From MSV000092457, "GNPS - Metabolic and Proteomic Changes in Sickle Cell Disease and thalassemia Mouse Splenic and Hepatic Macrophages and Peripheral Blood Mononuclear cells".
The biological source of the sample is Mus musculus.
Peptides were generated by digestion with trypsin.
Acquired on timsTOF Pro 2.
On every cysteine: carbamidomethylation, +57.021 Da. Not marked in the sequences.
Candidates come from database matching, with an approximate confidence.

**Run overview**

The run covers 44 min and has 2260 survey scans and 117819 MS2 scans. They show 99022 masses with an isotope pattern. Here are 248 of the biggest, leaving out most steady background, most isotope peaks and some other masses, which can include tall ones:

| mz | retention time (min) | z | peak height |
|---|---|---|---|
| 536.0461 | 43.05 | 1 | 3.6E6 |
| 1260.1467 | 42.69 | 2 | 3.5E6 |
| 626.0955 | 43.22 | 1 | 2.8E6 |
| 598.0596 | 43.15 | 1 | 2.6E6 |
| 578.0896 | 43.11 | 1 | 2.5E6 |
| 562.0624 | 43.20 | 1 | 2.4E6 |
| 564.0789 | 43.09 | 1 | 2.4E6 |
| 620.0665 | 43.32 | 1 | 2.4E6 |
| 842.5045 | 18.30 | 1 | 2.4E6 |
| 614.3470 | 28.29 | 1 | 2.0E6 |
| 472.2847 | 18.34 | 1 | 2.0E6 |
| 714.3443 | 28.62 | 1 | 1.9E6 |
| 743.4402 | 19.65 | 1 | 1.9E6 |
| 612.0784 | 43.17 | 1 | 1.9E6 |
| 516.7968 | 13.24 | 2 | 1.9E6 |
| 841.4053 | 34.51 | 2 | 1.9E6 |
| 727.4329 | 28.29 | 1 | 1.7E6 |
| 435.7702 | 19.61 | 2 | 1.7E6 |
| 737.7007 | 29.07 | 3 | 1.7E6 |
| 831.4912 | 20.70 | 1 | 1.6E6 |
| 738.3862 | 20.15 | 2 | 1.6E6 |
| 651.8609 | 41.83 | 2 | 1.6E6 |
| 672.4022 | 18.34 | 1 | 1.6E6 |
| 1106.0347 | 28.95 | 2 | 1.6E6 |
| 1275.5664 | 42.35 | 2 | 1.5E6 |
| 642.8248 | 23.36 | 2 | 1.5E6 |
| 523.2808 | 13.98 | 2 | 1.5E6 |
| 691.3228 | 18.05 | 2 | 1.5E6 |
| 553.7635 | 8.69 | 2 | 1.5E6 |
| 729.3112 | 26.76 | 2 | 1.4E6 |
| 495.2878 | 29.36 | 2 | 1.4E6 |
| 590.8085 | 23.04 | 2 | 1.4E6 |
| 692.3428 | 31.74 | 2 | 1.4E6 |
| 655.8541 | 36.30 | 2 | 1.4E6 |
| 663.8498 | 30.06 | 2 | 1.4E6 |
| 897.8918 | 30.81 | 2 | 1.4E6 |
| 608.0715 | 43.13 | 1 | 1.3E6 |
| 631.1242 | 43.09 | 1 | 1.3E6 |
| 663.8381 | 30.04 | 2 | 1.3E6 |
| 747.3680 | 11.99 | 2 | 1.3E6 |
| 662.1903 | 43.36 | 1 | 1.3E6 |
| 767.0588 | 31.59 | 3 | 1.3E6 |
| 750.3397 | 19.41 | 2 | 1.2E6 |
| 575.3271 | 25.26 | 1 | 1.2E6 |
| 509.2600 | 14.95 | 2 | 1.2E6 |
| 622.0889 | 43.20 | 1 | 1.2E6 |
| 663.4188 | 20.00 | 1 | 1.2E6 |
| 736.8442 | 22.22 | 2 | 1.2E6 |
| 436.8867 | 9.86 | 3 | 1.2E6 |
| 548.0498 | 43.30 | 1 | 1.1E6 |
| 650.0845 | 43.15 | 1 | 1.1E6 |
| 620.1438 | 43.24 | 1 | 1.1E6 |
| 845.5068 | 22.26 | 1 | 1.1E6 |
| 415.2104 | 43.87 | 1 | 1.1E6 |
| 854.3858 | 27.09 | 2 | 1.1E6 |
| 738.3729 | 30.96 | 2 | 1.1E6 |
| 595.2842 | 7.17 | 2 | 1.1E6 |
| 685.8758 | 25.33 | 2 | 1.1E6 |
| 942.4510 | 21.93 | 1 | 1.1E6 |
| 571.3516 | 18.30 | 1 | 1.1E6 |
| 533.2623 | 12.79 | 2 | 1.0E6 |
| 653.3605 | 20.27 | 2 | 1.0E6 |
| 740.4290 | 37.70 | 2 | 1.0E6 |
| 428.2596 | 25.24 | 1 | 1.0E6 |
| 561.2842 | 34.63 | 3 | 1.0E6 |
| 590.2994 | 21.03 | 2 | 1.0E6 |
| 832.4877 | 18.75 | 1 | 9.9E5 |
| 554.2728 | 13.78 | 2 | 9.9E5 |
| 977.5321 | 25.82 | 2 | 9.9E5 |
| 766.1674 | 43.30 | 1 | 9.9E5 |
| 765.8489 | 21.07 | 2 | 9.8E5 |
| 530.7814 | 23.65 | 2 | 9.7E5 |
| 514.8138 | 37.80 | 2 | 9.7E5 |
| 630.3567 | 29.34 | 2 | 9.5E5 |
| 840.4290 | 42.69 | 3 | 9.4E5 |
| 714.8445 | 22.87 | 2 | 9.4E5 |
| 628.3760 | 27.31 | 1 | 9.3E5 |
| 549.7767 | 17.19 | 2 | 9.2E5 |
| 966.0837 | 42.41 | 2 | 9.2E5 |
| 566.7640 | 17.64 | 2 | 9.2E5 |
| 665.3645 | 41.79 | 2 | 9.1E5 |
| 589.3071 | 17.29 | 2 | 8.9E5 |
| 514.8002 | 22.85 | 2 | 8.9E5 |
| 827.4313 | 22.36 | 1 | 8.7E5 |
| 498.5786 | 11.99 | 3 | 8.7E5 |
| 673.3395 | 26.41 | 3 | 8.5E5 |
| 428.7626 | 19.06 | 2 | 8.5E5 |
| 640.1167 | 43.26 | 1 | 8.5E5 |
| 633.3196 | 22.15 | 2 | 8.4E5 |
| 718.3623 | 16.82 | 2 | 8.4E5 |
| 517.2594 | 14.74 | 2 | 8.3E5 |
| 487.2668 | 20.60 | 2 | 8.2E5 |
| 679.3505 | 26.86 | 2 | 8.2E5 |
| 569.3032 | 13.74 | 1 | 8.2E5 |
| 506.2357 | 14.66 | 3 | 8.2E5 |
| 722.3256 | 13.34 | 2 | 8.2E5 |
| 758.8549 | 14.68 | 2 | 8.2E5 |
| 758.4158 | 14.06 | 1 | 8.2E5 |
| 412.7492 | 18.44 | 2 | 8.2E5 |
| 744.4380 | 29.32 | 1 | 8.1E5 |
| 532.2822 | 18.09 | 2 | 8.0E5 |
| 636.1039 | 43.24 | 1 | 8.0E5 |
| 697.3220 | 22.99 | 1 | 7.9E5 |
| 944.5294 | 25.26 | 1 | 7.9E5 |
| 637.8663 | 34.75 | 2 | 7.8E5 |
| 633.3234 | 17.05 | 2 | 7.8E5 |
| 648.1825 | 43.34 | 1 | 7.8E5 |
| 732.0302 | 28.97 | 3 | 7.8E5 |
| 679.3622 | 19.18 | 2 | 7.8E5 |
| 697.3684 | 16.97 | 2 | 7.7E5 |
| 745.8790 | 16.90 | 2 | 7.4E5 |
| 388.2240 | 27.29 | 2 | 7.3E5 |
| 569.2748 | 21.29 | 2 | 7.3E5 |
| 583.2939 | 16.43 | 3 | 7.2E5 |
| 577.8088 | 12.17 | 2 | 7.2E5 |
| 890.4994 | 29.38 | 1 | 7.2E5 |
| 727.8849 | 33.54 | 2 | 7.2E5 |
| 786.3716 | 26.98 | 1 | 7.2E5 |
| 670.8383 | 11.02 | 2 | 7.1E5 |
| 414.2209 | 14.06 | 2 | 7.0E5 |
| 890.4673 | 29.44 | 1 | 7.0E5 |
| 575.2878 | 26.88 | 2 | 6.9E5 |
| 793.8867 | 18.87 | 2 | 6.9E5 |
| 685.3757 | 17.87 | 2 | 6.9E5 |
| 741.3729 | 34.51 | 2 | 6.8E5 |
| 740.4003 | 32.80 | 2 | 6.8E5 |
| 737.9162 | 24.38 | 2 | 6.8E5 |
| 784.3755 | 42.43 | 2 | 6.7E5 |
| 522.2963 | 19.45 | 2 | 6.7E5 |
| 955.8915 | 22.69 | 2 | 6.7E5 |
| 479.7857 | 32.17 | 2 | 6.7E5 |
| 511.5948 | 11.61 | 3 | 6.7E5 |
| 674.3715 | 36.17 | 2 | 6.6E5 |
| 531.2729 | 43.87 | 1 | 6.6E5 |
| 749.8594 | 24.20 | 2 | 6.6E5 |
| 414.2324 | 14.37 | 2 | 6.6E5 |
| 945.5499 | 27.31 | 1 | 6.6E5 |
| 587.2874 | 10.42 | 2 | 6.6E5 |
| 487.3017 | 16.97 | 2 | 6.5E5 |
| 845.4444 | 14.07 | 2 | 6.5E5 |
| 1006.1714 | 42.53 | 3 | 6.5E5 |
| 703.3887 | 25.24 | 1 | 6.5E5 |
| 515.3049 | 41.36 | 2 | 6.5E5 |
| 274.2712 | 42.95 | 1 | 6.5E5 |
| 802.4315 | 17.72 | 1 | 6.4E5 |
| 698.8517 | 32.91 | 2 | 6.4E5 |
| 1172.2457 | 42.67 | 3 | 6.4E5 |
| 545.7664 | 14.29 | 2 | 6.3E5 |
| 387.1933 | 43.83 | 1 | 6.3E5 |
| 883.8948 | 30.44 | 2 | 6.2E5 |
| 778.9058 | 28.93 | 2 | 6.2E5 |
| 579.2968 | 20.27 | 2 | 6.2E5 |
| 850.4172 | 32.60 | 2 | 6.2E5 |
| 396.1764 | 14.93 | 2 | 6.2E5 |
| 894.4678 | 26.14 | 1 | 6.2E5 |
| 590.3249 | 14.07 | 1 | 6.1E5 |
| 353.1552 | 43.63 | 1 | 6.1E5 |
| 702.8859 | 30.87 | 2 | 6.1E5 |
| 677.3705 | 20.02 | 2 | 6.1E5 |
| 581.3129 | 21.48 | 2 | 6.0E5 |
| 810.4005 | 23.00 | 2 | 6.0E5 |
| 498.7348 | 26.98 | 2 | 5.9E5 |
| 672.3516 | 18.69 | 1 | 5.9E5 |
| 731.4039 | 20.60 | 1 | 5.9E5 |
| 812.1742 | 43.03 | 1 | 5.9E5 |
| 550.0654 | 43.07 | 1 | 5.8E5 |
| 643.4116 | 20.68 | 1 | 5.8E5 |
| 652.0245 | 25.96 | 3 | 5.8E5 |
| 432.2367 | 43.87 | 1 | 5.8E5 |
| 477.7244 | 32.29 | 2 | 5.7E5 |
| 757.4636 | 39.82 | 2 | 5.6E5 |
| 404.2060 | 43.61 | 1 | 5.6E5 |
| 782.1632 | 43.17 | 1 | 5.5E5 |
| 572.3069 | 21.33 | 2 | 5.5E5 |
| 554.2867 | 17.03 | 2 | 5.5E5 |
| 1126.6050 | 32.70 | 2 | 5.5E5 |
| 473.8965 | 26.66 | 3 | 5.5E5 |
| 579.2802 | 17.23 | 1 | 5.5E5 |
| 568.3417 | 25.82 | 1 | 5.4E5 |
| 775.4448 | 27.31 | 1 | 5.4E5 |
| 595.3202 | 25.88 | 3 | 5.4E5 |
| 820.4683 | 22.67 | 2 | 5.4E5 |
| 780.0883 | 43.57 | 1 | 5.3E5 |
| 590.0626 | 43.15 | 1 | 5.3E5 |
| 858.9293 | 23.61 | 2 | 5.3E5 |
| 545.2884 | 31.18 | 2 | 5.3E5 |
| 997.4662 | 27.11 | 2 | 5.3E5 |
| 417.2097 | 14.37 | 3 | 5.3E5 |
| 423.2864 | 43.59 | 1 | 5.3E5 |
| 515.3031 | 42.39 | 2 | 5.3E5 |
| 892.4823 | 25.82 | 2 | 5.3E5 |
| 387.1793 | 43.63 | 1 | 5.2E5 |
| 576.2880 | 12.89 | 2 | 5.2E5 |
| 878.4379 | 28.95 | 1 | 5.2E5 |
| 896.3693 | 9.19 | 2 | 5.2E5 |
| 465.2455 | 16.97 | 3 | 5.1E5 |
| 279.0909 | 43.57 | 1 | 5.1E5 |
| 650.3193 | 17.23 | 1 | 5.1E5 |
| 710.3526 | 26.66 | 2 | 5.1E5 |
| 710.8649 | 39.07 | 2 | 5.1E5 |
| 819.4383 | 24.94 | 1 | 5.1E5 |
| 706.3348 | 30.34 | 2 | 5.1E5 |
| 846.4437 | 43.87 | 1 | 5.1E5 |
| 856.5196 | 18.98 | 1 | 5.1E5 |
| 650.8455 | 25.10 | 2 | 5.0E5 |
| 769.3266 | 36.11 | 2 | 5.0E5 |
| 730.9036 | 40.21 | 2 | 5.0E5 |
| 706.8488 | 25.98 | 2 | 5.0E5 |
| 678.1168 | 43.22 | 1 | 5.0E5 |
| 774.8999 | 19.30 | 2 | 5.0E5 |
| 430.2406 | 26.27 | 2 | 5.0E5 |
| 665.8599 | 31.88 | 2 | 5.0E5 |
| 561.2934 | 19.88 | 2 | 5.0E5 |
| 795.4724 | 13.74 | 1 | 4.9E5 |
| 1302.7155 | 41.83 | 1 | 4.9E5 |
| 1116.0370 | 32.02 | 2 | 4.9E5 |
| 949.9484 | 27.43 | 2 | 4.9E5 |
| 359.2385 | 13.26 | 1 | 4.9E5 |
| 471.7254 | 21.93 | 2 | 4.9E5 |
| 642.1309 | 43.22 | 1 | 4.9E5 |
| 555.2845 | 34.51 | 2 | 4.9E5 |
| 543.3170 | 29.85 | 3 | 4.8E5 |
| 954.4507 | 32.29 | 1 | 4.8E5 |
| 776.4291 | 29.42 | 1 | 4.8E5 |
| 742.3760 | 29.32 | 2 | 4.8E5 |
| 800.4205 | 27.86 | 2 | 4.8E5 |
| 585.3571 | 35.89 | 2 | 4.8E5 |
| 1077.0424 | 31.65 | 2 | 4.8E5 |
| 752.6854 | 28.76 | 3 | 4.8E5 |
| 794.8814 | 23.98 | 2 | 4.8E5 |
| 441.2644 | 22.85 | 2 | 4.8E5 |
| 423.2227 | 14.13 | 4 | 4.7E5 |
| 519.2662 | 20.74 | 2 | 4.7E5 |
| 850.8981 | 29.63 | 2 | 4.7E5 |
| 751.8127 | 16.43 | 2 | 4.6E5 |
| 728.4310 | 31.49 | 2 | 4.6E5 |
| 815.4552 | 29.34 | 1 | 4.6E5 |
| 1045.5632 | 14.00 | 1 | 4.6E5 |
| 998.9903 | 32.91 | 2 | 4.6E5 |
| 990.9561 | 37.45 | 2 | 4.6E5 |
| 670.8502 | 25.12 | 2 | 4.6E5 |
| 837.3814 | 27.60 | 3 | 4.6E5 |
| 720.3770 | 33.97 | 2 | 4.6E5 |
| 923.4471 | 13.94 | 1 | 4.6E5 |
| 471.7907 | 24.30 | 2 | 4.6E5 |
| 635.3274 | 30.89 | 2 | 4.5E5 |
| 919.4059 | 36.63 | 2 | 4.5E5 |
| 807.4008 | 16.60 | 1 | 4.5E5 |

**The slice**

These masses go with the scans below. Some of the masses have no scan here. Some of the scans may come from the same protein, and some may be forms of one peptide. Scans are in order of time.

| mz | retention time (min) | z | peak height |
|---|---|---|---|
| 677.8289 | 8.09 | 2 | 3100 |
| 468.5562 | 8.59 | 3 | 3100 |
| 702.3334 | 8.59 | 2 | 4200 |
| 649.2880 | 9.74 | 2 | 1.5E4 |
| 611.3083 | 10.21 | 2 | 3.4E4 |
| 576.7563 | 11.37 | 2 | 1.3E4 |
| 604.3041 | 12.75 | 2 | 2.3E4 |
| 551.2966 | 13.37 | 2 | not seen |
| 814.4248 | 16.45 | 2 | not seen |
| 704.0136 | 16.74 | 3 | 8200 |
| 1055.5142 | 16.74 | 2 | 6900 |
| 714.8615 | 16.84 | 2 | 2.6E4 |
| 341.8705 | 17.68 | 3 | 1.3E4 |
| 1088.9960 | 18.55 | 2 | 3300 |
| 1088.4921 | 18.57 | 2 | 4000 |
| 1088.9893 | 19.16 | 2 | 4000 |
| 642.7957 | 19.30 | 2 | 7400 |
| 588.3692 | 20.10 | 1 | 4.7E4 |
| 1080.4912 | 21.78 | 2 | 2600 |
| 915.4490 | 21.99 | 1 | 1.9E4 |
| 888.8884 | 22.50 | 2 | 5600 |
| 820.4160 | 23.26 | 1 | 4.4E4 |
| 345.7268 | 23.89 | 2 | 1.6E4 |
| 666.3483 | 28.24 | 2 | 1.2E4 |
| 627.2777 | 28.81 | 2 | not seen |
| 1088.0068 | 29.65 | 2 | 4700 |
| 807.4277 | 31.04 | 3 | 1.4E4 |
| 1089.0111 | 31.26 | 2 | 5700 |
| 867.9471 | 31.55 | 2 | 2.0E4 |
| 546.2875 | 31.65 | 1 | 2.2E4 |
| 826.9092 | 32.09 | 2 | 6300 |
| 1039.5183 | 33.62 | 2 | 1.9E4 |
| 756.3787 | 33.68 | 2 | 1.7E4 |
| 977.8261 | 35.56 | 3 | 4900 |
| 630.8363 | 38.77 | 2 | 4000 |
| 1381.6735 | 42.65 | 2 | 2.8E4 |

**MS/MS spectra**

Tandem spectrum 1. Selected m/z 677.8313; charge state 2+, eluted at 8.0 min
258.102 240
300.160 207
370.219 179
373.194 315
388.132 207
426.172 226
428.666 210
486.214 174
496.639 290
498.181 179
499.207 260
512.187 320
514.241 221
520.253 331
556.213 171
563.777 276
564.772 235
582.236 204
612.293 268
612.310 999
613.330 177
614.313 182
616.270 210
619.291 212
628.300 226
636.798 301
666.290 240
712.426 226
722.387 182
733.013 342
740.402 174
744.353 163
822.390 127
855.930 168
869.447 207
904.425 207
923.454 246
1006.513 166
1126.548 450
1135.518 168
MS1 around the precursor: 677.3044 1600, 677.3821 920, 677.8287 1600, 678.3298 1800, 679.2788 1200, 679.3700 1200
Interpreted peaks:
| m/z | ion |
|---|---|
| 486.214 | b5 |
| 563.777 | y11(2+) |
| 612.310 | y6 |
| 619.291 | y12-18(2+) |
| 628.300 | y12(2+) |
| 722.387 | y7-18 |
| 740.402 | y7 |
| 869.447 | y8 |
| 923.454 | y9-17 |
| 1126.548 | y11 |
Best hit: VEADAEKPGPADR
Estimated confidence: 99%

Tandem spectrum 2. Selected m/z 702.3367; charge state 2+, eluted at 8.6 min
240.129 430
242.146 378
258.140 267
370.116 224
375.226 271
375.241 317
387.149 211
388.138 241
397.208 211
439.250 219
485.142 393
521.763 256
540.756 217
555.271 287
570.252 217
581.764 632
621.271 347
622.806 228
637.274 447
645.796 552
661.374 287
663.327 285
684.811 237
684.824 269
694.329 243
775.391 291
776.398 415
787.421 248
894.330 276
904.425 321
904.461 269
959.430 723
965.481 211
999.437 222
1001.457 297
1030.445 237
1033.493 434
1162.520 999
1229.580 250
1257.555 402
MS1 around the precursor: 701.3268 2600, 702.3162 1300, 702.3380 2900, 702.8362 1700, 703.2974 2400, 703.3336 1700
Interpreted peaks:
| m/z | ion |
|---|---|
| 242.146 | b2 |
| 258.140 | y2-18 |
| 375.226 | y3 |
| 387.149 | int QEE |
| 581.764 | y9(2+) |
| 637.274 | y10-17(2+) |
| 645.796 | y10(2+) |
| 775.391 | y6 |
| 904.425 | y7 |
| 1033.493 | y8 |
| 1162.520 | y9 |
| 1257.555 | b10 |
Best hit: LQEEEDREVEK
Estimated confidence: 99%

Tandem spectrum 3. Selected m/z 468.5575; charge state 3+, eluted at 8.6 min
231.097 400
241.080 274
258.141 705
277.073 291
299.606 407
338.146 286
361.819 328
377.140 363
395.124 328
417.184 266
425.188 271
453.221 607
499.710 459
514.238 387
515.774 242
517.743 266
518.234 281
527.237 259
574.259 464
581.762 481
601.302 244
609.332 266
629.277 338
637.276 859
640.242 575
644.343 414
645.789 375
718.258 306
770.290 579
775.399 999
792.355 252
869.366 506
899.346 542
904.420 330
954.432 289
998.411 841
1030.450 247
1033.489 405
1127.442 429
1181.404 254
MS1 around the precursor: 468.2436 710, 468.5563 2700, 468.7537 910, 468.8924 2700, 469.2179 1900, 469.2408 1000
The same neutral mass as scan 2, at another charge and at about the same time. Recurring here: scan 2's y6, y7, y8, y9(2+) and y10(2+).
Interpreted peaks:
| m/z | ion |
|---|---|
| 258.141 | y2-18 |
| 581.762 | y9(2+) |
| 629.277 | b5 |
| 637.276 | y10-17(2+) |
| 645.789 | y10(2+) |
| 775.399 | y6 |
| 904.420 | y7 |
| 1033.489 | y8 |
Best hit: LQEEEDREVEK
Estimated confidence: 99%

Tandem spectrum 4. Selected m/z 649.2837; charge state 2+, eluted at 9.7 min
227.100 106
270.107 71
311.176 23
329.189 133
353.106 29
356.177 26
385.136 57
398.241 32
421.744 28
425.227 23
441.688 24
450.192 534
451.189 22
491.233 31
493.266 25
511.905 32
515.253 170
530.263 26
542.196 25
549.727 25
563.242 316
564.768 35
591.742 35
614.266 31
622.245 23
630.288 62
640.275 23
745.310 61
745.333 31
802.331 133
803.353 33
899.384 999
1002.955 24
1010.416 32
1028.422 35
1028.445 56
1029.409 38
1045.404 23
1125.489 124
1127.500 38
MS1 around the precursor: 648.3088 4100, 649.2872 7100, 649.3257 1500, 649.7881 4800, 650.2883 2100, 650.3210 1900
Interpreted peaks:
| m/z | ion |
|---|---|
| 227.100 | int PE |
| 270.107 | int PGD |
| 329.189 | y3 |
| 385.136 | int PGDD |
| 441.688 | y9-17(2+) |
| 450.192 | y9(2+) |
| 515.253 | y5 |
| 563.242 | y11(2+) |
| 630.288 | y6 |
| 640.275 | precursor-18(2+) |
| 745.310 | y7 |
| 802.331 | y8 |
| 899.384 | y9 |
| 1010.416 | y10-18 |
| 1028.422 | y10 |
| 1125.489 | y11 |
Best hit: ATPEPGDDGEPGR
Estimated confidence: 99%

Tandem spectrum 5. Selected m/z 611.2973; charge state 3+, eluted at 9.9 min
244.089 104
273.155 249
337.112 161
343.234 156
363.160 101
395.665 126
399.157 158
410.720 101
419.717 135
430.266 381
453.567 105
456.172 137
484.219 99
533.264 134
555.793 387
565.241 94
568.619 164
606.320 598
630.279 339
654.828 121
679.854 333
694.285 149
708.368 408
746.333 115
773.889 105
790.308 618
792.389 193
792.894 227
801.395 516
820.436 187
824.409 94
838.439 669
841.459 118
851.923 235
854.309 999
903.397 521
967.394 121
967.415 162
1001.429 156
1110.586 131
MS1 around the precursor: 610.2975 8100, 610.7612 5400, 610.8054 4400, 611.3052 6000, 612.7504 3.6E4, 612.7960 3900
Interpreted peaks:
| m/z | ion |
|---|---|
| 273.155 | int GSK |
| 343.234 | y3 |
| 399.157 | b4-18 |
| 410.720 | y8-18(2+) |
| 419.717 | y8(2+) |
| 430.266 | y4 |
| 456.172 | b5-18 |
| 555.793 | y11(2+) |
| 606.320 | y12(2+) |
| 679.854 | y13(2+) |
| 708.368 | y14(2+) |
| 792.389 | y16-18(2+) |
| 792.894 | y16-17(2+) |
| 801.395 | y16(2+) |
| 820.436 | y8-18 |
| 838.439 | y8 |
| 851.923 | y17(2+) |
| 1110.586 | y11 |
Best hit: ETGEGFTGSKPSSHSPVK
Estimated confidence: 99%

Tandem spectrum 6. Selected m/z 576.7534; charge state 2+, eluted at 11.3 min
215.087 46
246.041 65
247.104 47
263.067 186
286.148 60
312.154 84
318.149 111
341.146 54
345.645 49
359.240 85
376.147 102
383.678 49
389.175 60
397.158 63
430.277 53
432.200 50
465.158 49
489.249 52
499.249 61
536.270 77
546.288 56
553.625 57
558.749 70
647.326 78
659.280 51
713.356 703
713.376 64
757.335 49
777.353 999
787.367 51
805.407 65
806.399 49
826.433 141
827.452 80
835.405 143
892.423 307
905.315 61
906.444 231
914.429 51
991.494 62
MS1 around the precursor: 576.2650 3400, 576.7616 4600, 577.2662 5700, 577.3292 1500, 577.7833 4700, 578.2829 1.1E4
Interpreted peaks:
| m/z | ion |
|---|---|
| 263.067 | b2 |
| 286.148 | y2-17 |
| 312.154 | b3-64 |
| 376.147 | b3 |
| 389.175 | y6(2+) |
| 432.200 | y3-18 |
| 713.356 | y6-64 |
| 777.353 | y6 |
Best hit: DM[Oxidation]IPTEM[Oxidation]QR
Estimated confidence: 90%

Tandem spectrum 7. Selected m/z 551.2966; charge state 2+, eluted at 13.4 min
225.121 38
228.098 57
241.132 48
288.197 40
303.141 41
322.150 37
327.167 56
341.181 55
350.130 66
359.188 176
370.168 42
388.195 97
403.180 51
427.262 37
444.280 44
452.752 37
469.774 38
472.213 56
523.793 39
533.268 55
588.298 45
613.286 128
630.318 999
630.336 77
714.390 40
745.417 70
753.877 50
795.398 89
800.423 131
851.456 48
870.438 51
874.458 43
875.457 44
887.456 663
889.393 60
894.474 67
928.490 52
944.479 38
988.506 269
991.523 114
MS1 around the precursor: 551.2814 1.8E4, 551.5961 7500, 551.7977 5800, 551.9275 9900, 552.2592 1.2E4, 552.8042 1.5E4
Interpreted peaks:
| m/z | ion |
|---|---|
| 327.167 | int PQT |
| 341.181 | b4-18 |
| 359.188 | b4 |
| 533.268 | y4 |
| 613.286 | y5-17 |
| 630.318 | y5 |
| 800.423 | y7 |
| 870.438 | y8-17 |
| 887.456 | y8 |
| 988.506 | y9 |
Best hit: ITSGIPQTER
Estimated confidence: 99%

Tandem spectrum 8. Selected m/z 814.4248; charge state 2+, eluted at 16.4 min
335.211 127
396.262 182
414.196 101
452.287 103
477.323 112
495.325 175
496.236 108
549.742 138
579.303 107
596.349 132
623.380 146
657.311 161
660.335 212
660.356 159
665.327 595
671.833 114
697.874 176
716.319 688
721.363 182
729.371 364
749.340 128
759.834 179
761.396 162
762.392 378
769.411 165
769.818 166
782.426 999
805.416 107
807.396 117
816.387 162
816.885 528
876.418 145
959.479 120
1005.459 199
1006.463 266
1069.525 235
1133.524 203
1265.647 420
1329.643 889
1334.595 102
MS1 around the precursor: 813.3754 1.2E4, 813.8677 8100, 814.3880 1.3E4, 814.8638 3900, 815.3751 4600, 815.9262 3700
Interpreted peaks:
| m/z | ion |
|---|---|
| 396.262 | b4 |
| 477.323 | b5-18 |
| 495.325 | b5 |
| 596.349 | y5-64 |
| 623.380 | b6 |
| 660.356 | y5 |
| 665.327 | y11(2+) |
| 729.371 | y12(2+) |
| 761.396 | y6 |
| 782.426 | precursor-64(2+) |
| 805.416 | precursor-18(2+) |
| 876.418 | y7 |
| 1005.459 | y8 |
| 1069.525 | y9-64 |
| 1133.524 | y9 |
| 1265.647 | y11-64 |
| 1329.643 | y11 |
Best hit: GLKPVQEDTPQLM[Oxidation]R
Estimated confidence: 99%

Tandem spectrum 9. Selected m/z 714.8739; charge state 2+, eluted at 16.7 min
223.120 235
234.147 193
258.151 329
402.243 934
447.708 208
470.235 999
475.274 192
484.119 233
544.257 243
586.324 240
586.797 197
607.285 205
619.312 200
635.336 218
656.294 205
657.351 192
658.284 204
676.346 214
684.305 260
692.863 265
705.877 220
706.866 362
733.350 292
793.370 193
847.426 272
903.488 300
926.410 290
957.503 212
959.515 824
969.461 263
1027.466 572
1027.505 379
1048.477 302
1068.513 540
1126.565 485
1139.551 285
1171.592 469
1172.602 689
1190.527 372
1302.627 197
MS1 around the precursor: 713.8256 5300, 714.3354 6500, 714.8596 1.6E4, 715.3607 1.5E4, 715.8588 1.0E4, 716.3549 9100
Interpreted peaks:
| m/z | ion |
|---|---|
| 258.151 | b2 |
| 402.243 | y3 |
| 470.235 | b4 |
| 619.312 | b11-17(2+) |
| 705.877 | precursor-18(2+) |
| 733.350 | y6 |
| 959.515 | y8 |
| 1027.505 | b9 |
| 1126.565 | b10 |
| 1171.592 | y10 |
Best hit: TRPDLISEDVQR
Estimated confidence: 90%

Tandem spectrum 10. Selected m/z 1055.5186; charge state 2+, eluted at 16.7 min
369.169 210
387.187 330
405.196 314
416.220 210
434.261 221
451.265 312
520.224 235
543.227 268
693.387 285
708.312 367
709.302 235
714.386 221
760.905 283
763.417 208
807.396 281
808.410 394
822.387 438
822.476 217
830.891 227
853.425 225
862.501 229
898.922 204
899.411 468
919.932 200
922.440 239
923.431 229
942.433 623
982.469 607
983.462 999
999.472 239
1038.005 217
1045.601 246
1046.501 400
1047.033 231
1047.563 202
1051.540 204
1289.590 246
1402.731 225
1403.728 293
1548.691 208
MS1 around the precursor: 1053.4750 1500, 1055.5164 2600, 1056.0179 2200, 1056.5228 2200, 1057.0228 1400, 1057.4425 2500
Interpreted peaks:
| m/z | ion |
|---|---|
| 387.187 | y3-18 |
| 405.196 | y3 |
| 451.265 | b4 |
| 520.224 | y4 |
| 693.387 | b6 |
| 708.312 | y6 |
| 853.425 | b15(2+) |
| 898.922 | y15(2+) |
| 922.440 | y8 |
| 942.433 | y16(2+) |
| 982.469 | b17(2+) |
| 1046.501 | precursor-18(2+) |
| 1051.540 | b9 |
| 1402.731 | b12 |
| 1403.728 | b12 isotope |
Best hit: LLSHLEETQHTISTDEEK
Estimated confidence: 99%

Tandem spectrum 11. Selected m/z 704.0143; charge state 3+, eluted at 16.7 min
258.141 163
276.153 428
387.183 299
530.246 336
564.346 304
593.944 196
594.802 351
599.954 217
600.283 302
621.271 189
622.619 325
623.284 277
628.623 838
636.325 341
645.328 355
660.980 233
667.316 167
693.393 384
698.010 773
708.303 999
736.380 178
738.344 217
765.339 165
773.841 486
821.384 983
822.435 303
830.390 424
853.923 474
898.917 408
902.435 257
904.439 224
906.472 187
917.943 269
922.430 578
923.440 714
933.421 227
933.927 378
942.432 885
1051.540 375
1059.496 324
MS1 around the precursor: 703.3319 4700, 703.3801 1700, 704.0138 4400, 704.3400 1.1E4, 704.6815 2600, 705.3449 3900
The same neutral mass as scan 10, in a different charge state and at about the same time. Shared peaks include that scan's b6, b9, y6, y8, y15(2+) and y16(2+).
Interpreted peaks:
| m/z | ion |
|---|---|
| 258.141 | y2-18 |
| 276.153 | y2 |
| 387.183 | y3-18 |
| 530.246 | y9(2+) |
| 564.346 | b5 |
| 594.802 | b10(2+) |
| 621.271 | y5 |
| 628.623 | y16(3+) |
| 636.325 | b11-18(2+) |
| 645.328 | b11(2+) |
| 693.393 | b6 |
| 698.010 | precursor-18(3+) |
| 708.303 | y6 |
| 736.380 | b13-18(2+) |
| 765.339 | y13-17(2+) |
| 773.841 | y13(2+) |
| 821.384 | y7 |
| 822.435 | b7 |
| 830.390 | y14(2+) |
| 898.917 | y15(2+) |
| 917.943 | b16(2+) |
| 922.430 | y8 |
| 933.421 | y16-18(2+) |
| 933.927 | y16-17(2+) |
| 942.432 | y16(2+) |
| 1051.540 | b9 |
| 1059.496 | y9 |
Best hit: LLSHLEETQHTISTDEEK
Estimated confidence: 99%

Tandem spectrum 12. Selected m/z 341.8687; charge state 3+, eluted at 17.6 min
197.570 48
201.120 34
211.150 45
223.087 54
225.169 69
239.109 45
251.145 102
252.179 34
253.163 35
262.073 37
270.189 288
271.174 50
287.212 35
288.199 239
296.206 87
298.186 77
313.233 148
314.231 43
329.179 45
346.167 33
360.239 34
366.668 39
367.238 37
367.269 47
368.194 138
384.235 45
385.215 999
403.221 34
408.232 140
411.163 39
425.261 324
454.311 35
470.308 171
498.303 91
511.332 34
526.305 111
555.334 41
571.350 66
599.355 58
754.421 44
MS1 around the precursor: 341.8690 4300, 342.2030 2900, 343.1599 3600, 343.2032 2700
Interpreted peaks:
| m/z | ion |
|---|---|
| 252.179 | b2-18 |
| 253.163 | b2-17 |
| 270.189 | b2 |
| 271.174 | y2-17 |
| 288.199 | y2 |
| 368.194 | b3-17 |
| 385.215 | b3 |
| 408.232 | y3-17 |
| 425.261 | y3 |
| 470.308 | a4 |
| 498.303 | b4 |
| 526.305 | y4 |
| 571.350 | a5 |
| 599.355 | b5 |
| 754.421 | y6 |
Best hit: RLDLTHLR
Estimated confidence: 98%

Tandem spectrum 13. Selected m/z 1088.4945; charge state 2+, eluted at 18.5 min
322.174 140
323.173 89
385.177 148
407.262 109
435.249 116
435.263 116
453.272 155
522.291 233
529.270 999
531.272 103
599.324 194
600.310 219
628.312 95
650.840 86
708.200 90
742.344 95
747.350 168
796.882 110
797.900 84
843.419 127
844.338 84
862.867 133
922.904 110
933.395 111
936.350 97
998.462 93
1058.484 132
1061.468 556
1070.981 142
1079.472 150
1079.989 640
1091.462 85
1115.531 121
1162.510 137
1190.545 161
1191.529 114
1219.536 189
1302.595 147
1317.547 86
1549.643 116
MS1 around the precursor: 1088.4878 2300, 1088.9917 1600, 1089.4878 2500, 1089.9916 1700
Interpreted peaks:
| m/z | ion |
|---|---|
| 322.174 | b3-18 |
| 435.263 | b4-18 |
| 453.272 | b4 |
| 522.291 | b5-18 |
| 529.270 | y5 |
| 600.310 | y6 |
| 747.350 | y7 |
| 843.419 | b8 |
| 1061.468 | y11 |
| 1079.472 | precursor-18(2+) |
| 1079.989 | precursor-17(2+) |
| 1115.531 | b11 |
| 1162.510 | y12 |
| 1219.536 | y13 |
| 1549.643 | y16 |
Best hit: EPLLSSSENGTGGAEM[Oxidation]APADAR
Estimated confidence: 90%

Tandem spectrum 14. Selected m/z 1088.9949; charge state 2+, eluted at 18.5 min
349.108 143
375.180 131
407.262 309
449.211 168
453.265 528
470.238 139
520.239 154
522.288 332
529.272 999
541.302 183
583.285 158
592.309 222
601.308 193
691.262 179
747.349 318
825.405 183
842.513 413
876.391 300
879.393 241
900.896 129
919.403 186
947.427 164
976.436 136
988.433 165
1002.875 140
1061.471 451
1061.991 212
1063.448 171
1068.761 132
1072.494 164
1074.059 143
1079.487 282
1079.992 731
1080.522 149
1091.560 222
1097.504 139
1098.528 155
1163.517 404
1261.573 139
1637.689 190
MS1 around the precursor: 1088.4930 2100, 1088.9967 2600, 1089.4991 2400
Interpreted peaks:
| m/z | ion |
|---|---|
| 522.288 | b5-18 |
| 529.272 | y5 |
| 583.285 | y6-17 |
| 747.349 | y7 |
| 825.405 | b8-18 |
| 876.391 | y8 |
| 947.427 | y9 |
| 1061.471 | y11 |
| 1079.487 | precursor-18(2+) |
| 1079.992 | precursor-17(2+) |
| 1097.504 | b11-18 |
Best hit: EPLLSSSENGTGGAEM[Oxidation]APADAR isolated at M+1
Estimated confidence: 50%
Not ruled out: EPLLSSSEN[Deamidated]GTGGAEM[Oxidation]APADAR 35%
Deamidation and a 13C precursor both add about 1 Da.

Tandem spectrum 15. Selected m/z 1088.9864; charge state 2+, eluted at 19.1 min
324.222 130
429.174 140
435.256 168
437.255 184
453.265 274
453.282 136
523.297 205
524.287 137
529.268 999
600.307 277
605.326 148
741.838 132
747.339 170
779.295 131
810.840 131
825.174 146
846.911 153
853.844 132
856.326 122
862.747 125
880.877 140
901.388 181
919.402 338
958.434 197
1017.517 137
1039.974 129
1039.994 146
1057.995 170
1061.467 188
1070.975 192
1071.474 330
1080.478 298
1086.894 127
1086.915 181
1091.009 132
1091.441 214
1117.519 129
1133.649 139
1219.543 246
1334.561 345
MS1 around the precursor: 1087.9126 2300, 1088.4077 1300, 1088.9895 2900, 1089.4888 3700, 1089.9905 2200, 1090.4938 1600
Relative to scan 13, this peptide measures about 0.98 Da heavier. Recurring here: scan 13's b4, y5, y6, y7, y11 and y13.
Interpreted peaks:
| m/z | ion |
|---|---|
| 435.256 | b4-18 |
| 453.265 | b4 |
| 529.268 | y5 |
| 600.307 | y6 |
| 747.339 | y7 |
| 810.840 | y17-17(2+) |
| 853.844 | y18-18(2+) |
| 919.402 | y19(2+) |
| 958.434 | b9 |
| 1061.467 | y11 |
| 1080.478 | precursor-17(2+) |
| 1219.543 | y13 |
| 1334.561 | y14 |
Best hit: EPLLSSSEN[Deamidated]GTGGAEM[Oxidation]APADAR
Estimated confidence: 90%

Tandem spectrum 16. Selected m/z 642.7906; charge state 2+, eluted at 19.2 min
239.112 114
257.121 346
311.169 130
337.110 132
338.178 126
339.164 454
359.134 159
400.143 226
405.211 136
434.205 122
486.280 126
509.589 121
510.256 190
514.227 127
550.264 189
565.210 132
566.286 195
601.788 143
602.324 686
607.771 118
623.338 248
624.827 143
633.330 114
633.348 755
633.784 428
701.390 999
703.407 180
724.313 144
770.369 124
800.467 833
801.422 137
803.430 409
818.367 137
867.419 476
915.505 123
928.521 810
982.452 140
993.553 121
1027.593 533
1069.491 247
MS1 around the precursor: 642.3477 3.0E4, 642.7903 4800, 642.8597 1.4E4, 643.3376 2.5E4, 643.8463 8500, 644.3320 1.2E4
Interpreted peaks:
| m/z | ion |
|---|---|
| 400.143 | b4-18 |
| 405.211 | y3-18 |
| 510.256 | y4 |
| 623.338 | y5 |
| 633.784 | precursor-18(2+) |
| 770.369 | y6 |
| 803.430 | y7-64 |
| 867.419 | y7 |
| 982.452 | y8 |
| 1069.491 | y9 |
Best hit: QSSDPM[Oxidation]LSEFK
Estimated confidence: 99%
Another precursor seems to contribute: QQVQVVGLQER (2+), giving b2 257.121, y5 602.324, y6 701.390, y8 928.521, y9 1027.593

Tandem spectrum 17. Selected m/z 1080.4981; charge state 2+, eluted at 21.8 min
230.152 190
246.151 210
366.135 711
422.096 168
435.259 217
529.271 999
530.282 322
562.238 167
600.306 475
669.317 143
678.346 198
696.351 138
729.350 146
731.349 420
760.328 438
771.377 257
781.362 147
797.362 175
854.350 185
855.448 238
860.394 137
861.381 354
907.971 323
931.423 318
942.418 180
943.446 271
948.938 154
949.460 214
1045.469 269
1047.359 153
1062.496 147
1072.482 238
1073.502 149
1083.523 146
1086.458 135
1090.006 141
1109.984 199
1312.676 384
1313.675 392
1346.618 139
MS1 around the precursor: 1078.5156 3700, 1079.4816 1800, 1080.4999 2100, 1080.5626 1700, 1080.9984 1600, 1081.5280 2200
Compared with scan 13, the neutral mass is about 15.99 Da lighter. Recurring here: scan 13's y5 and y6. Shifted by that mass: that scan's y7 to 731.349, y11 to 1045.469.
Interpreted peaks:
| m/z | ion |
|---|---|
| 435.259 | b4-18 |
| 529.271 | y5 |
| 600.306 | y6 |
| 696.351 | b7-18 |
| 731.349 | y7 |
| 854.350 | y18(2+) |
| 860.394 | y8 |
| 931.423 | y9 |
| 1045.469 | y11 |
Best hit: EPLLSSSENGTGGAEMAPADAR
Estimated confidence: 90%

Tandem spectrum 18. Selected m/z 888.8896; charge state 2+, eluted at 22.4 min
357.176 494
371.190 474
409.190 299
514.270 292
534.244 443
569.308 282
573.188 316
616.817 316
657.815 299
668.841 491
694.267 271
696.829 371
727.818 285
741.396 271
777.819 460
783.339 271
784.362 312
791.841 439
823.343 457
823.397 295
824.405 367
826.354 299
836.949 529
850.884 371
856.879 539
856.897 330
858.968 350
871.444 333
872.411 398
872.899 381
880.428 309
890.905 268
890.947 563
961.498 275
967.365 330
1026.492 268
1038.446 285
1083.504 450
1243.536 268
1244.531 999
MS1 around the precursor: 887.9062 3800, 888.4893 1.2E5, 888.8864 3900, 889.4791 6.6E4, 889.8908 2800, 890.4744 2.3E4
Interpreted peaks:
| m/z | ion |
|---|---|
| 371.190 | b3 |
| 823.343 | y12-18(2+) |
| 1083.504 | y8 |
| 1243.536 | y9 |
Best hit: IQEYCYDNIHFM[Oxidation]K
Estimated confidence: 90%

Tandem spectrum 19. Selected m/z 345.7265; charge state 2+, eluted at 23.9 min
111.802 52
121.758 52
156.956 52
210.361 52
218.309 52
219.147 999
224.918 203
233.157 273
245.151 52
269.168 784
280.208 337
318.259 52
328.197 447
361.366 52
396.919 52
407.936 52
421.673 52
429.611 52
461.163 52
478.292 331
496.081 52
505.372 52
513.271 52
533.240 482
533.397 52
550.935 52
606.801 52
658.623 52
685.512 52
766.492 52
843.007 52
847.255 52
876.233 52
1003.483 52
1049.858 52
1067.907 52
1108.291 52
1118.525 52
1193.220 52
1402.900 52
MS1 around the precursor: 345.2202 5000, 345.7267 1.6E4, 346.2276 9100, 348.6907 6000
Interpreted peaks: none made
Best hit: no reliable match

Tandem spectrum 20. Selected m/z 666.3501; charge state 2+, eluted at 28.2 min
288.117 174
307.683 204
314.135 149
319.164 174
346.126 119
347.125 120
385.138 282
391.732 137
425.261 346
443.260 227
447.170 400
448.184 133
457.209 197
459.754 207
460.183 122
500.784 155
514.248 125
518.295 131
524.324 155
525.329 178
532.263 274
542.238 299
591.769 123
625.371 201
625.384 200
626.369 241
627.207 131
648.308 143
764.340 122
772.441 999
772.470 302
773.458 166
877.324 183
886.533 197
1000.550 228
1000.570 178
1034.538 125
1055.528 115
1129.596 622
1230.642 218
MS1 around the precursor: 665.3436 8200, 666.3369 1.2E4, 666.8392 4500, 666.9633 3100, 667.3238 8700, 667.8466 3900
Interpreted peaks:
| m/z | ion |
|---|---|
| 314.135 | b3-18 |
| 346.126 | int TED |
| 425.261 | y3 |
| 443.260 | y7(2+) |
| 447.170 | b4 |
| 500.784 | y8(2+) |
| 524.324 | y4 |
| 542.238 | b5-18 |
| 625.384 | y5 |
| 772.441 | y6 |
| 1000.550 | y8 |
| 1129.596 | y9 |
| 1230.642 | y10 |
Best hit: TTEDLFTVIHR
Estimated confidence: 99%

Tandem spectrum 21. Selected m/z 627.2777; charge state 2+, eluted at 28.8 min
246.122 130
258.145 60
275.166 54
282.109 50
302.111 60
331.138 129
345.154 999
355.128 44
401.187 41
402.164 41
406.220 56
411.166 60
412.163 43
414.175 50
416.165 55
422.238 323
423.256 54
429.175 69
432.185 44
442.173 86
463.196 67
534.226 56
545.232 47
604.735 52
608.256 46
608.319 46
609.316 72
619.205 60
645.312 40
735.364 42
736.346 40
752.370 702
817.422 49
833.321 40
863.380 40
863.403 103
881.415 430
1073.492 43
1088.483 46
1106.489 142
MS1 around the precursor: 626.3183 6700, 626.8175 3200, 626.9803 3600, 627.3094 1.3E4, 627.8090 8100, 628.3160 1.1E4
Interpreted peaks:
| m/z | ion |
|---|---|
| 258.145 | y2-17 |
| 275.166 | y2 |
| 302.111 | b3 |
| 331.138 | int GSW |
| 422.238 | y3 |
| 545.232 | y10-17(2+) |
| 608.319 | y4 |
| 752.370 | y6 |
| 863.403 | y7-18 |
| 881.415 | y7 |
| 1088.483 | y10-18 |
| 1106.489 | y10 |
Best hit: FD[Dehydrated]GAEGSWFQK
Estimated confidence: 85%

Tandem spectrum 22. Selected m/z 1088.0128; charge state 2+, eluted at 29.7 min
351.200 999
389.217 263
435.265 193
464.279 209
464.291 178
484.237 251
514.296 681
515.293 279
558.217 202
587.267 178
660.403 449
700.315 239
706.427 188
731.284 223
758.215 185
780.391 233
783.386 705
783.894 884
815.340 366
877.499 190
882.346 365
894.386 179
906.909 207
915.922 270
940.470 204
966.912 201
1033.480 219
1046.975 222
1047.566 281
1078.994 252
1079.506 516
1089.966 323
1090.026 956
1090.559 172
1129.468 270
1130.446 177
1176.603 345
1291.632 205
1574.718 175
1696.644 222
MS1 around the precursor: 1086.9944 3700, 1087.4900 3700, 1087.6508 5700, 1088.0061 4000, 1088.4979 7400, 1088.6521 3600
Interpreted peaks:
| m/z | ion |
|---|---|
| 435.265 | y3 |
| 484.237 | b5 |
| 700.315 | b7 |
| 706.427 | y6 |
| 815.340 | b8 |
| 1078.994 | precursor-18(2+) |
| 1079.506 | precursor-17(2+) |
| 1129.468 | b11 |
Best hit: LPSDASEDADQPAGDSAIFLR
Estimated confidence: 90%
Another precursor seems to contribute: IQFM[Oxidation]CGEDPSNAM[Oxidation]PVIFGK (2+), giving y3 351.200, b3 389.217, y6 660.403, b7 882.346, y11 1176.603, y12 1291.632

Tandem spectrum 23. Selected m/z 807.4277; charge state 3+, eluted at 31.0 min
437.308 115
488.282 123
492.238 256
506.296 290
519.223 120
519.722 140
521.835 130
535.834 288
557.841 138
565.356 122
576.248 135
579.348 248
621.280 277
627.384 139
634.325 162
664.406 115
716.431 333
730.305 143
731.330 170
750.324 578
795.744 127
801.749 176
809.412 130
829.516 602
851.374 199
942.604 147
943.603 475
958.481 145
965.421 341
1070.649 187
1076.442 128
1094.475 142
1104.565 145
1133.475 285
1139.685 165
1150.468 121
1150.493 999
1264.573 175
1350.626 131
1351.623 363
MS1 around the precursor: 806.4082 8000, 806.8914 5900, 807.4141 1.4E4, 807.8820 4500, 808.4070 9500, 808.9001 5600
Interpreted peaks:
| m/z | ion |
|---|---|
| 437.308 | int PLLL |
| 488.282 | b4-18 |
| 492.238 | y4 |
| 506.296 | b4 |
| 535.834 | b9(2+) |
| 579.348 | b10(2+) |
| 621.280 | y5 |
| 627.384 | b11-17(2+) |
| 664.406 | b12(2+) |
| 716.431 | b6 |
| 731.330 | y13-17(2+) |
| 750.324 | y6 |
| 801.749 | precursor-17(3+) |
| 829.516 | b7 |
| 851.374 | y7 |
| 942.604 | b8 |
| 965.421 | y8 |
| 1070.649 | b9 |
| 1076.442 | y9-17 |
| 1133.475 | y10-17 |
| 1139.685 | b10-18 |
| 1150.493 | y10 |
| 1350.626 | y12 |
Best hit: LTKYPLLLQSIGQNTEESTER
Estimated confidence: 99%

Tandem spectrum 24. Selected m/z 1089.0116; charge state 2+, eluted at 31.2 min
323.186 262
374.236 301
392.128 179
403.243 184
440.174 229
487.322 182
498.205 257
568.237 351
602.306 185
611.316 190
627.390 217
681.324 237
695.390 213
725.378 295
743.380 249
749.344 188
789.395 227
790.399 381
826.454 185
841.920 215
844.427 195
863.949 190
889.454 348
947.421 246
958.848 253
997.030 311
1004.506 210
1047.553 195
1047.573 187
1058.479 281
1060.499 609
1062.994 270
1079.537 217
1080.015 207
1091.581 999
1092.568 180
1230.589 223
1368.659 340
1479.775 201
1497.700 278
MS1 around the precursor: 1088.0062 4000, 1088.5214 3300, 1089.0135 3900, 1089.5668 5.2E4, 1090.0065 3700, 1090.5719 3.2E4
Interpreted peaks: none made
Best hit: unknown

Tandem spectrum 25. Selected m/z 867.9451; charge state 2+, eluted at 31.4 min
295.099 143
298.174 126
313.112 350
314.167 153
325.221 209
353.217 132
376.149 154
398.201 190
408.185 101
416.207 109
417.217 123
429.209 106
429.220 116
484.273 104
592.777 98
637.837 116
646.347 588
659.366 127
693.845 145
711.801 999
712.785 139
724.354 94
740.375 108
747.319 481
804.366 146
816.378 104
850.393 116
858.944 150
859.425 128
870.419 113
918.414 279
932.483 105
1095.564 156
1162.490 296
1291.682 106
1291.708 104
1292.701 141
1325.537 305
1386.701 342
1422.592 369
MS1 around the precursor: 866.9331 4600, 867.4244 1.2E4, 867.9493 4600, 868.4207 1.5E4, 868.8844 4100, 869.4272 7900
Interpreted peaks:
| m/z | ion |
|---|---|
| 429.220 | b3 |
| 816.378 | b6 |
| 858.944 | precursor-18(2+) |
| 859.425 | precursor-17(2+) |
Best hit: KNWCNLITETAGSLK
Estimated confidence: 55%
Not ruled out: EGGSIPVTLTFQEATGK 15%
Another sequence also explains some of the peaks.

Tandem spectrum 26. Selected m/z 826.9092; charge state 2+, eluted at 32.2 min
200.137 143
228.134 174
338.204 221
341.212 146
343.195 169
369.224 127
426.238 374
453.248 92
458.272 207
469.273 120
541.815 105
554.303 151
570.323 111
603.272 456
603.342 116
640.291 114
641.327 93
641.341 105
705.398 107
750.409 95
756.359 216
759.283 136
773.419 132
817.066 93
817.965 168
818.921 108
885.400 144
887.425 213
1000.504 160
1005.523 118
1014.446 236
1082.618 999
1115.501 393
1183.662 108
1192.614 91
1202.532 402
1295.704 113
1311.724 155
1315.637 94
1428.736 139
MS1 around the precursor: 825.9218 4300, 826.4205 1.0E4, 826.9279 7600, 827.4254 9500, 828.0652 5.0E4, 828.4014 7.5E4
Interpreted peaks:
| m/z | ion |
|---|---|
| 338.204 | b3 |
| 369.224 | y3 |
| 426.238 | y4 |
| 554.303 | y6 |
| 641.341 | y7 |
| 750.409 | b7-18 |
| 756.359 | y8 |
| 885.400 | y9 |
| 1014.446 | y10 |
| 1115.501 | y11 |
| 1202.532 | y12 |
| 1315.637 | y13 |
Best hit: [Gln->pyro-Glu]-QILLSTEEDSGAGPPR
Estimated confidence: 99%

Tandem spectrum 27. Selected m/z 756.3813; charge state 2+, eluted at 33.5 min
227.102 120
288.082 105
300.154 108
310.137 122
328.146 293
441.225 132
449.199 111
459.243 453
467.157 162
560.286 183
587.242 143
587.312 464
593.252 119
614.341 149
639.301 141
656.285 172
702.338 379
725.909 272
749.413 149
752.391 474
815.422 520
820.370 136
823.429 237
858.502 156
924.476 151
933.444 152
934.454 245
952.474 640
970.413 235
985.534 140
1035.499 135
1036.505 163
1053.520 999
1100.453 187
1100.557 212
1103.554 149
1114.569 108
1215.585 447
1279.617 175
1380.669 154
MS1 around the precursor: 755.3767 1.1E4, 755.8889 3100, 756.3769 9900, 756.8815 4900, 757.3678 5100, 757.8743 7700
Interpreted peaks:
| m/z | ion |
|---|---|
| 227.102 | int PE |
| 459.243 | y4 |
| 560.286 | y5 |
| 639.301 | b5 |
| 752.391 | b6 |
| 823.429 | b7 |
| 924.476 | a8 |
| 934.454 | b8-18 |
| 952.474 | b8 |
| 1035.499 | b9-18 |
| 1036.505 | b9-17 |
| 1053.520 | b9 |
| 1279.617 | b11 |
| 1380.669 | b12 |
Best hit: [Gln->pyro-Glu]-QRLEEIAETPETI
Estimated confidence: 99%

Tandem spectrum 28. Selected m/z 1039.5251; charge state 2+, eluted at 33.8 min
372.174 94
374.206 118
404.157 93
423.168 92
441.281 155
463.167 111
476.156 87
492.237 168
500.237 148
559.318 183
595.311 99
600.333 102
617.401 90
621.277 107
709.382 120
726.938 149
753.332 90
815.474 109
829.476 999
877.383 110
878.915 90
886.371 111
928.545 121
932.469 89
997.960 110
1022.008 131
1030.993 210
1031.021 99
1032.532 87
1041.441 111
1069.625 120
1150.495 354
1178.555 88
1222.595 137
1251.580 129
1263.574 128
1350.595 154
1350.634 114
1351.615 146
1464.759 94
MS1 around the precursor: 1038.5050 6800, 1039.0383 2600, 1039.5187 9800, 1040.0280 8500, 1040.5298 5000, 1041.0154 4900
Against scan 23, this peptide measures about 342.23 Da lighter. Shared peaks include scan 23's y4, y5 and y10. Moved by the same mass: that scan's b6 to 374.206 (b3 here).
Interpreted peaks:
| m/z | ion |
|---|---|
| 374.206 | b3 |
| 492.237 | y4 |
| 621.277 | y5 |
| 815.474 | b7 |
| 928.545 | b8 |
| 1031.021 | precursor-17(2+) |
| 1150.495 | y10 |
| 1263.574 | y11 |
| 1350.595 | y12 |
Best hit: YPLLLQSIGQNTEESTER
Estimated confidence: 90%

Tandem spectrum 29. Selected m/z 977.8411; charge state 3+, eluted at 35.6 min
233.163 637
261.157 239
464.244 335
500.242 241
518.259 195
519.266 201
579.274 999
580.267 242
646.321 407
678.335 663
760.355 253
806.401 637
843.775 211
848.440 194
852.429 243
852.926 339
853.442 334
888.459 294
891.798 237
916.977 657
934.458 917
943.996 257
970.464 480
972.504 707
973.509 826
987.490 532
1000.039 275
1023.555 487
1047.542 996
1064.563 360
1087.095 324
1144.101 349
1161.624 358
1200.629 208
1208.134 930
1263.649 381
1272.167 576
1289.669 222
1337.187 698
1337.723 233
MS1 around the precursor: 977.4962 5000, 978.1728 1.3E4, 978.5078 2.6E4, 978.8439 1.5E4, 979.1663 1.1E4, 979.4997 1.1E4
Interpreted peaks:
| m/z | ion |
|---|---|
| 233.163 | a2 |
| 261.157 | b2 |
| 464.244 | y4 |
| 500.242 | b4-18 |
| 518.259 | b4 |
| 646.321 | b5 |
| 760.355 | b6 |
| 970.464 | b8-17 |
| 987.490 | b8 |
| 1000.039 | b16(2+) |
Best hit: FLEQQNQVLQTKWELLQQVNTSTR
Estimated confidence: 75%
Not ruled out: FLEQQNQVLQTKWELLQQMNVGTR 15%
Another sequence also explains some of the peaks.

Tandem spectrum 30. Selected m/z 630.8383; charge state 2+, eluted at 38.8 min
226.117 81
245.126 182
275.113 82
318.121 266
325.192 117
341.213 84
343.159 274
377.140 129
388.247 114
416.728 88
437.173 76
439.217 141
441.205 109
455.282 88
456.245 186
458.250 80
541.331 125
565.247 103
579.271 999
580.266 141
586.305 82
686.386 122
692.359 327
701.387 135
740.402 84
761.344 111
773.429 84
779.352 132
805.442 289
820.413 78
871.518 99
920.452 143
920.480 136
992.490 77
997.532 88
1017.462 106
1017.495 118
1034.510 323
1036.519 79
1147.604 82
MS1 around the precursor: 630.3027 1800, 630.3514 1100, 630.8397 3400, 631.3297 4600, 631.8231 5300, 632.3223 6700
Interpreted peaks:
| m/z | ion |
|---|---|
| 318.121 | y2-17 |
| 341.213 | b3 |
| 343.159 | int LND |
| 439.217 | b4-17 |
| 456.245 | b4 |
| 579.271 | y4 |
| 692.359 | y5 |
| 805.442 | y6 |
| 920.452 | y7 |
| 1017.495 | y8-17 |
| 1034.510 | y8 |
| 1147.604 | y9 |
Best hit: LLNDLLPFCR
Estimated confidence: 99%

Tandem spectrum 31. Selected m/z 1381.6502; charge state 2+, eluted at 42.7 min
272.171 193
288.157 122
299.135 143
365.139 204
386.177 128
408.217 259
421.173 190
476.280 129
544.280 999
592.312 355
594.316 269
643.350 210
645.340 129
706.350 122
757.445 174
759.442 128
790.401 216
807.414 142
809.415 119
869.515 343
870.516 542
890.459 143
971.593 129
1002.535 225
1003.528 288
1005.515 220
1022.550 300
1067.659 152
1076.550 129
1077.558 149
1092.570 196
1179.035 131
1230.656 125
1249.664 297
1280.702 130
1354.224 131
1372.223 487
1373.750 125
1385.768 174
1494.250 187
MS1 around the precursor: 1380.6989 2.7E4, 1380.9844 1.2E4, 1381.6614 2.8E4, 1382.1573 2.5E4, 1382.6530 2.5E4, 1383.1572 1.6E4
Interpreted peaks:
| m/z | ion |
|---|---|
| 288.157 | a3 |
| 408.217 | y3 |
Best hit: TDVCVFAAQEDLETMQAFAQVFNK
Estimated confidence: 60%

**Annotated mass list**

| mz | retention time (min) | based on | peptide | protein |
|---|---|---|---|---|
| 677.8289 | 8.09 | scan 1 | VEADAEKPGPADR | Arhgef1 |
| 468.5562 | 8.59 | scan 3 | LQEEEDREVEK | Rassf2 |
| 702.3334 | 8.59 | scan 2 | LQEEEDREVEK | Rassf2 |
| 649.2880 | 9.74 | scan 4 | ATPEPGDDGEPGR | a variant or close relative of Arhgef1 |
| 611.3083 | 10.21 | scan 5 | ETGEGFTGSKPSSHSPVK | Nhsl2 |
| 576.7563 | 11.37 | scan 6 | DM[Oxidation]IPTEM[Oxidation]QR | Arhgef1 |
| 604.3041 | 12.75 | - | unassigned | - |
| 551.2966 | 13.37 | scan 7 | ITSGIPQTER | Sarnp |
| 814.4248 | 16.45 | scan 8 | GLKPVQEDTPQLM[Oxidation]R | Rassf2 |
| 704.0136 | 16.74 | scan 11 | LLSHLEETQHTISTDEEK | Arhgef1 |
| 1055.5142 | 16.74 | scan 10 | LLSHLEETQHTISTDEEK | Arhgef1 |
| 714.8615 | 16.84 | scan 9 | TRPDLISEDVQR | Arhgef1 |
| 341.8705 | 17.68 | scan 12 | RLDLTHLR | Arhgef1 |
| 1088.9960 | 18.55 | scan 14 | EPLLSSSENGTGGAEM[Oxidation]APADAR isolated at M+1 (uncertain) | Arhgef1 |
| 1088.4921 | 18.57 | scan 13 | EPLLSSSENGTGGAEM[Oxidation]APADAR | Arhgef1 |
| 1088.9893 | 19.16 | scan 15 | EPLLSSSEN[Deamidated]GTGGAEM[Oxidation]APADAR | Arhgef1 |
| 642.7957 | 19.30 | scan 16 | QSSDPM[Oxidation]LSEFK | Arhgef1 |
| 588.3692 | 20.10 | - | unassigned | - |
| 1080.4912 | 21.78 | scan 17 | EPLLSSSENGTGGAEMAPADAR | Arhgef1 |
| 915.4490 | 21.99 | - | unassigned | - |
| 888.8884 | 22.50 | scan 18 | IQEYCYDNIHFM[Oxidation]K | Bzw1 |
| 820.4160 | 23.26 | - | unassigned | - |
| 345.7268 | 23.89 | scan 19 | unassigned | - |
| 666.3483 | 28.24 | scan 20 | TTEDLFTVIHR | Nhsl2 |
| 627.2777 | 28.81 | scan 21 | FD[Dehydrated]GAEGSWFQK | Arhgef1 |
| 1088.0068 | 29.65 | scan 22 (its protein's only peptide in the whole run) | LPSDASEDADQPAGDSAIFLR | Ccdc22 (rests on one peptide) |
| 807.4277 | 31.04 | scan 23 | LTKYPLLLQSIGQNTEESTER | Arhgef1 |
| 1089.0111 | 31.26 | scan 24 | unassigned | - |
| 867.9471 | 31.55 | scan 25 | KNWCNLITETAGSLK (uncertain) | Arhgef1, if the peptide is right |
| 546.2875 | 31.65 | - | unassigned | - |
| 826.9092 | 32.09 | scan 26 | [Gln->pyro-Glu]-QILLSTEEDSGAGPPR | Arhgef1 |
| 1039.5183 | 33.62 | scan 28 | YPLLLQSIGQNTEESTER | Arhgef1 |
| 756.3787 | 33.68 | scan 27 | [Gln->pyro-Glu]-QRLEEIAETPETI | Rassf2 |
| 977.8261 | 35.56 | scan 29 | FLEQQNQVLQTKWELLQQVNTSTR (uncertain) | Krt77 (or a close relative), a contaminant, if the peptide is right |
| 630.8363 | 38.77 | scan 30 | LLNDLLPFCR | Arhgef1 |
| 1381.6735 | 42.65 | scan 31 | TDVCVFAAQEDLETMQAFAQVFNK (uncertain) | Bzw1, if the peptide is right |

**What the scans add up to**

- Scans 1, 4, 6, 9, 10, 11, 12, 13, 14, 15, 16, 17, 21, 23, 26, 28 and 30: 13 peptides of Rho guanine nucleotide exchange factor 1 (Arhgef1, Q61210) or of its close relatives. Scan 25 may belong here too.
- Scans 2, 3, 8 and 27: 3 peptides of Ras association domain-containing protein 2 (Rassf2, Q8BMS9). These scans cover residues 129-142, 290-300 and 314-326 of its 326 residues.
- Scans 5 and 20: 2 peptides of NHS-like protein 2 (Nhsl2, B1AXH1). These scans cover residues 1103-1113 and 1123-1140 of its 1219 residues.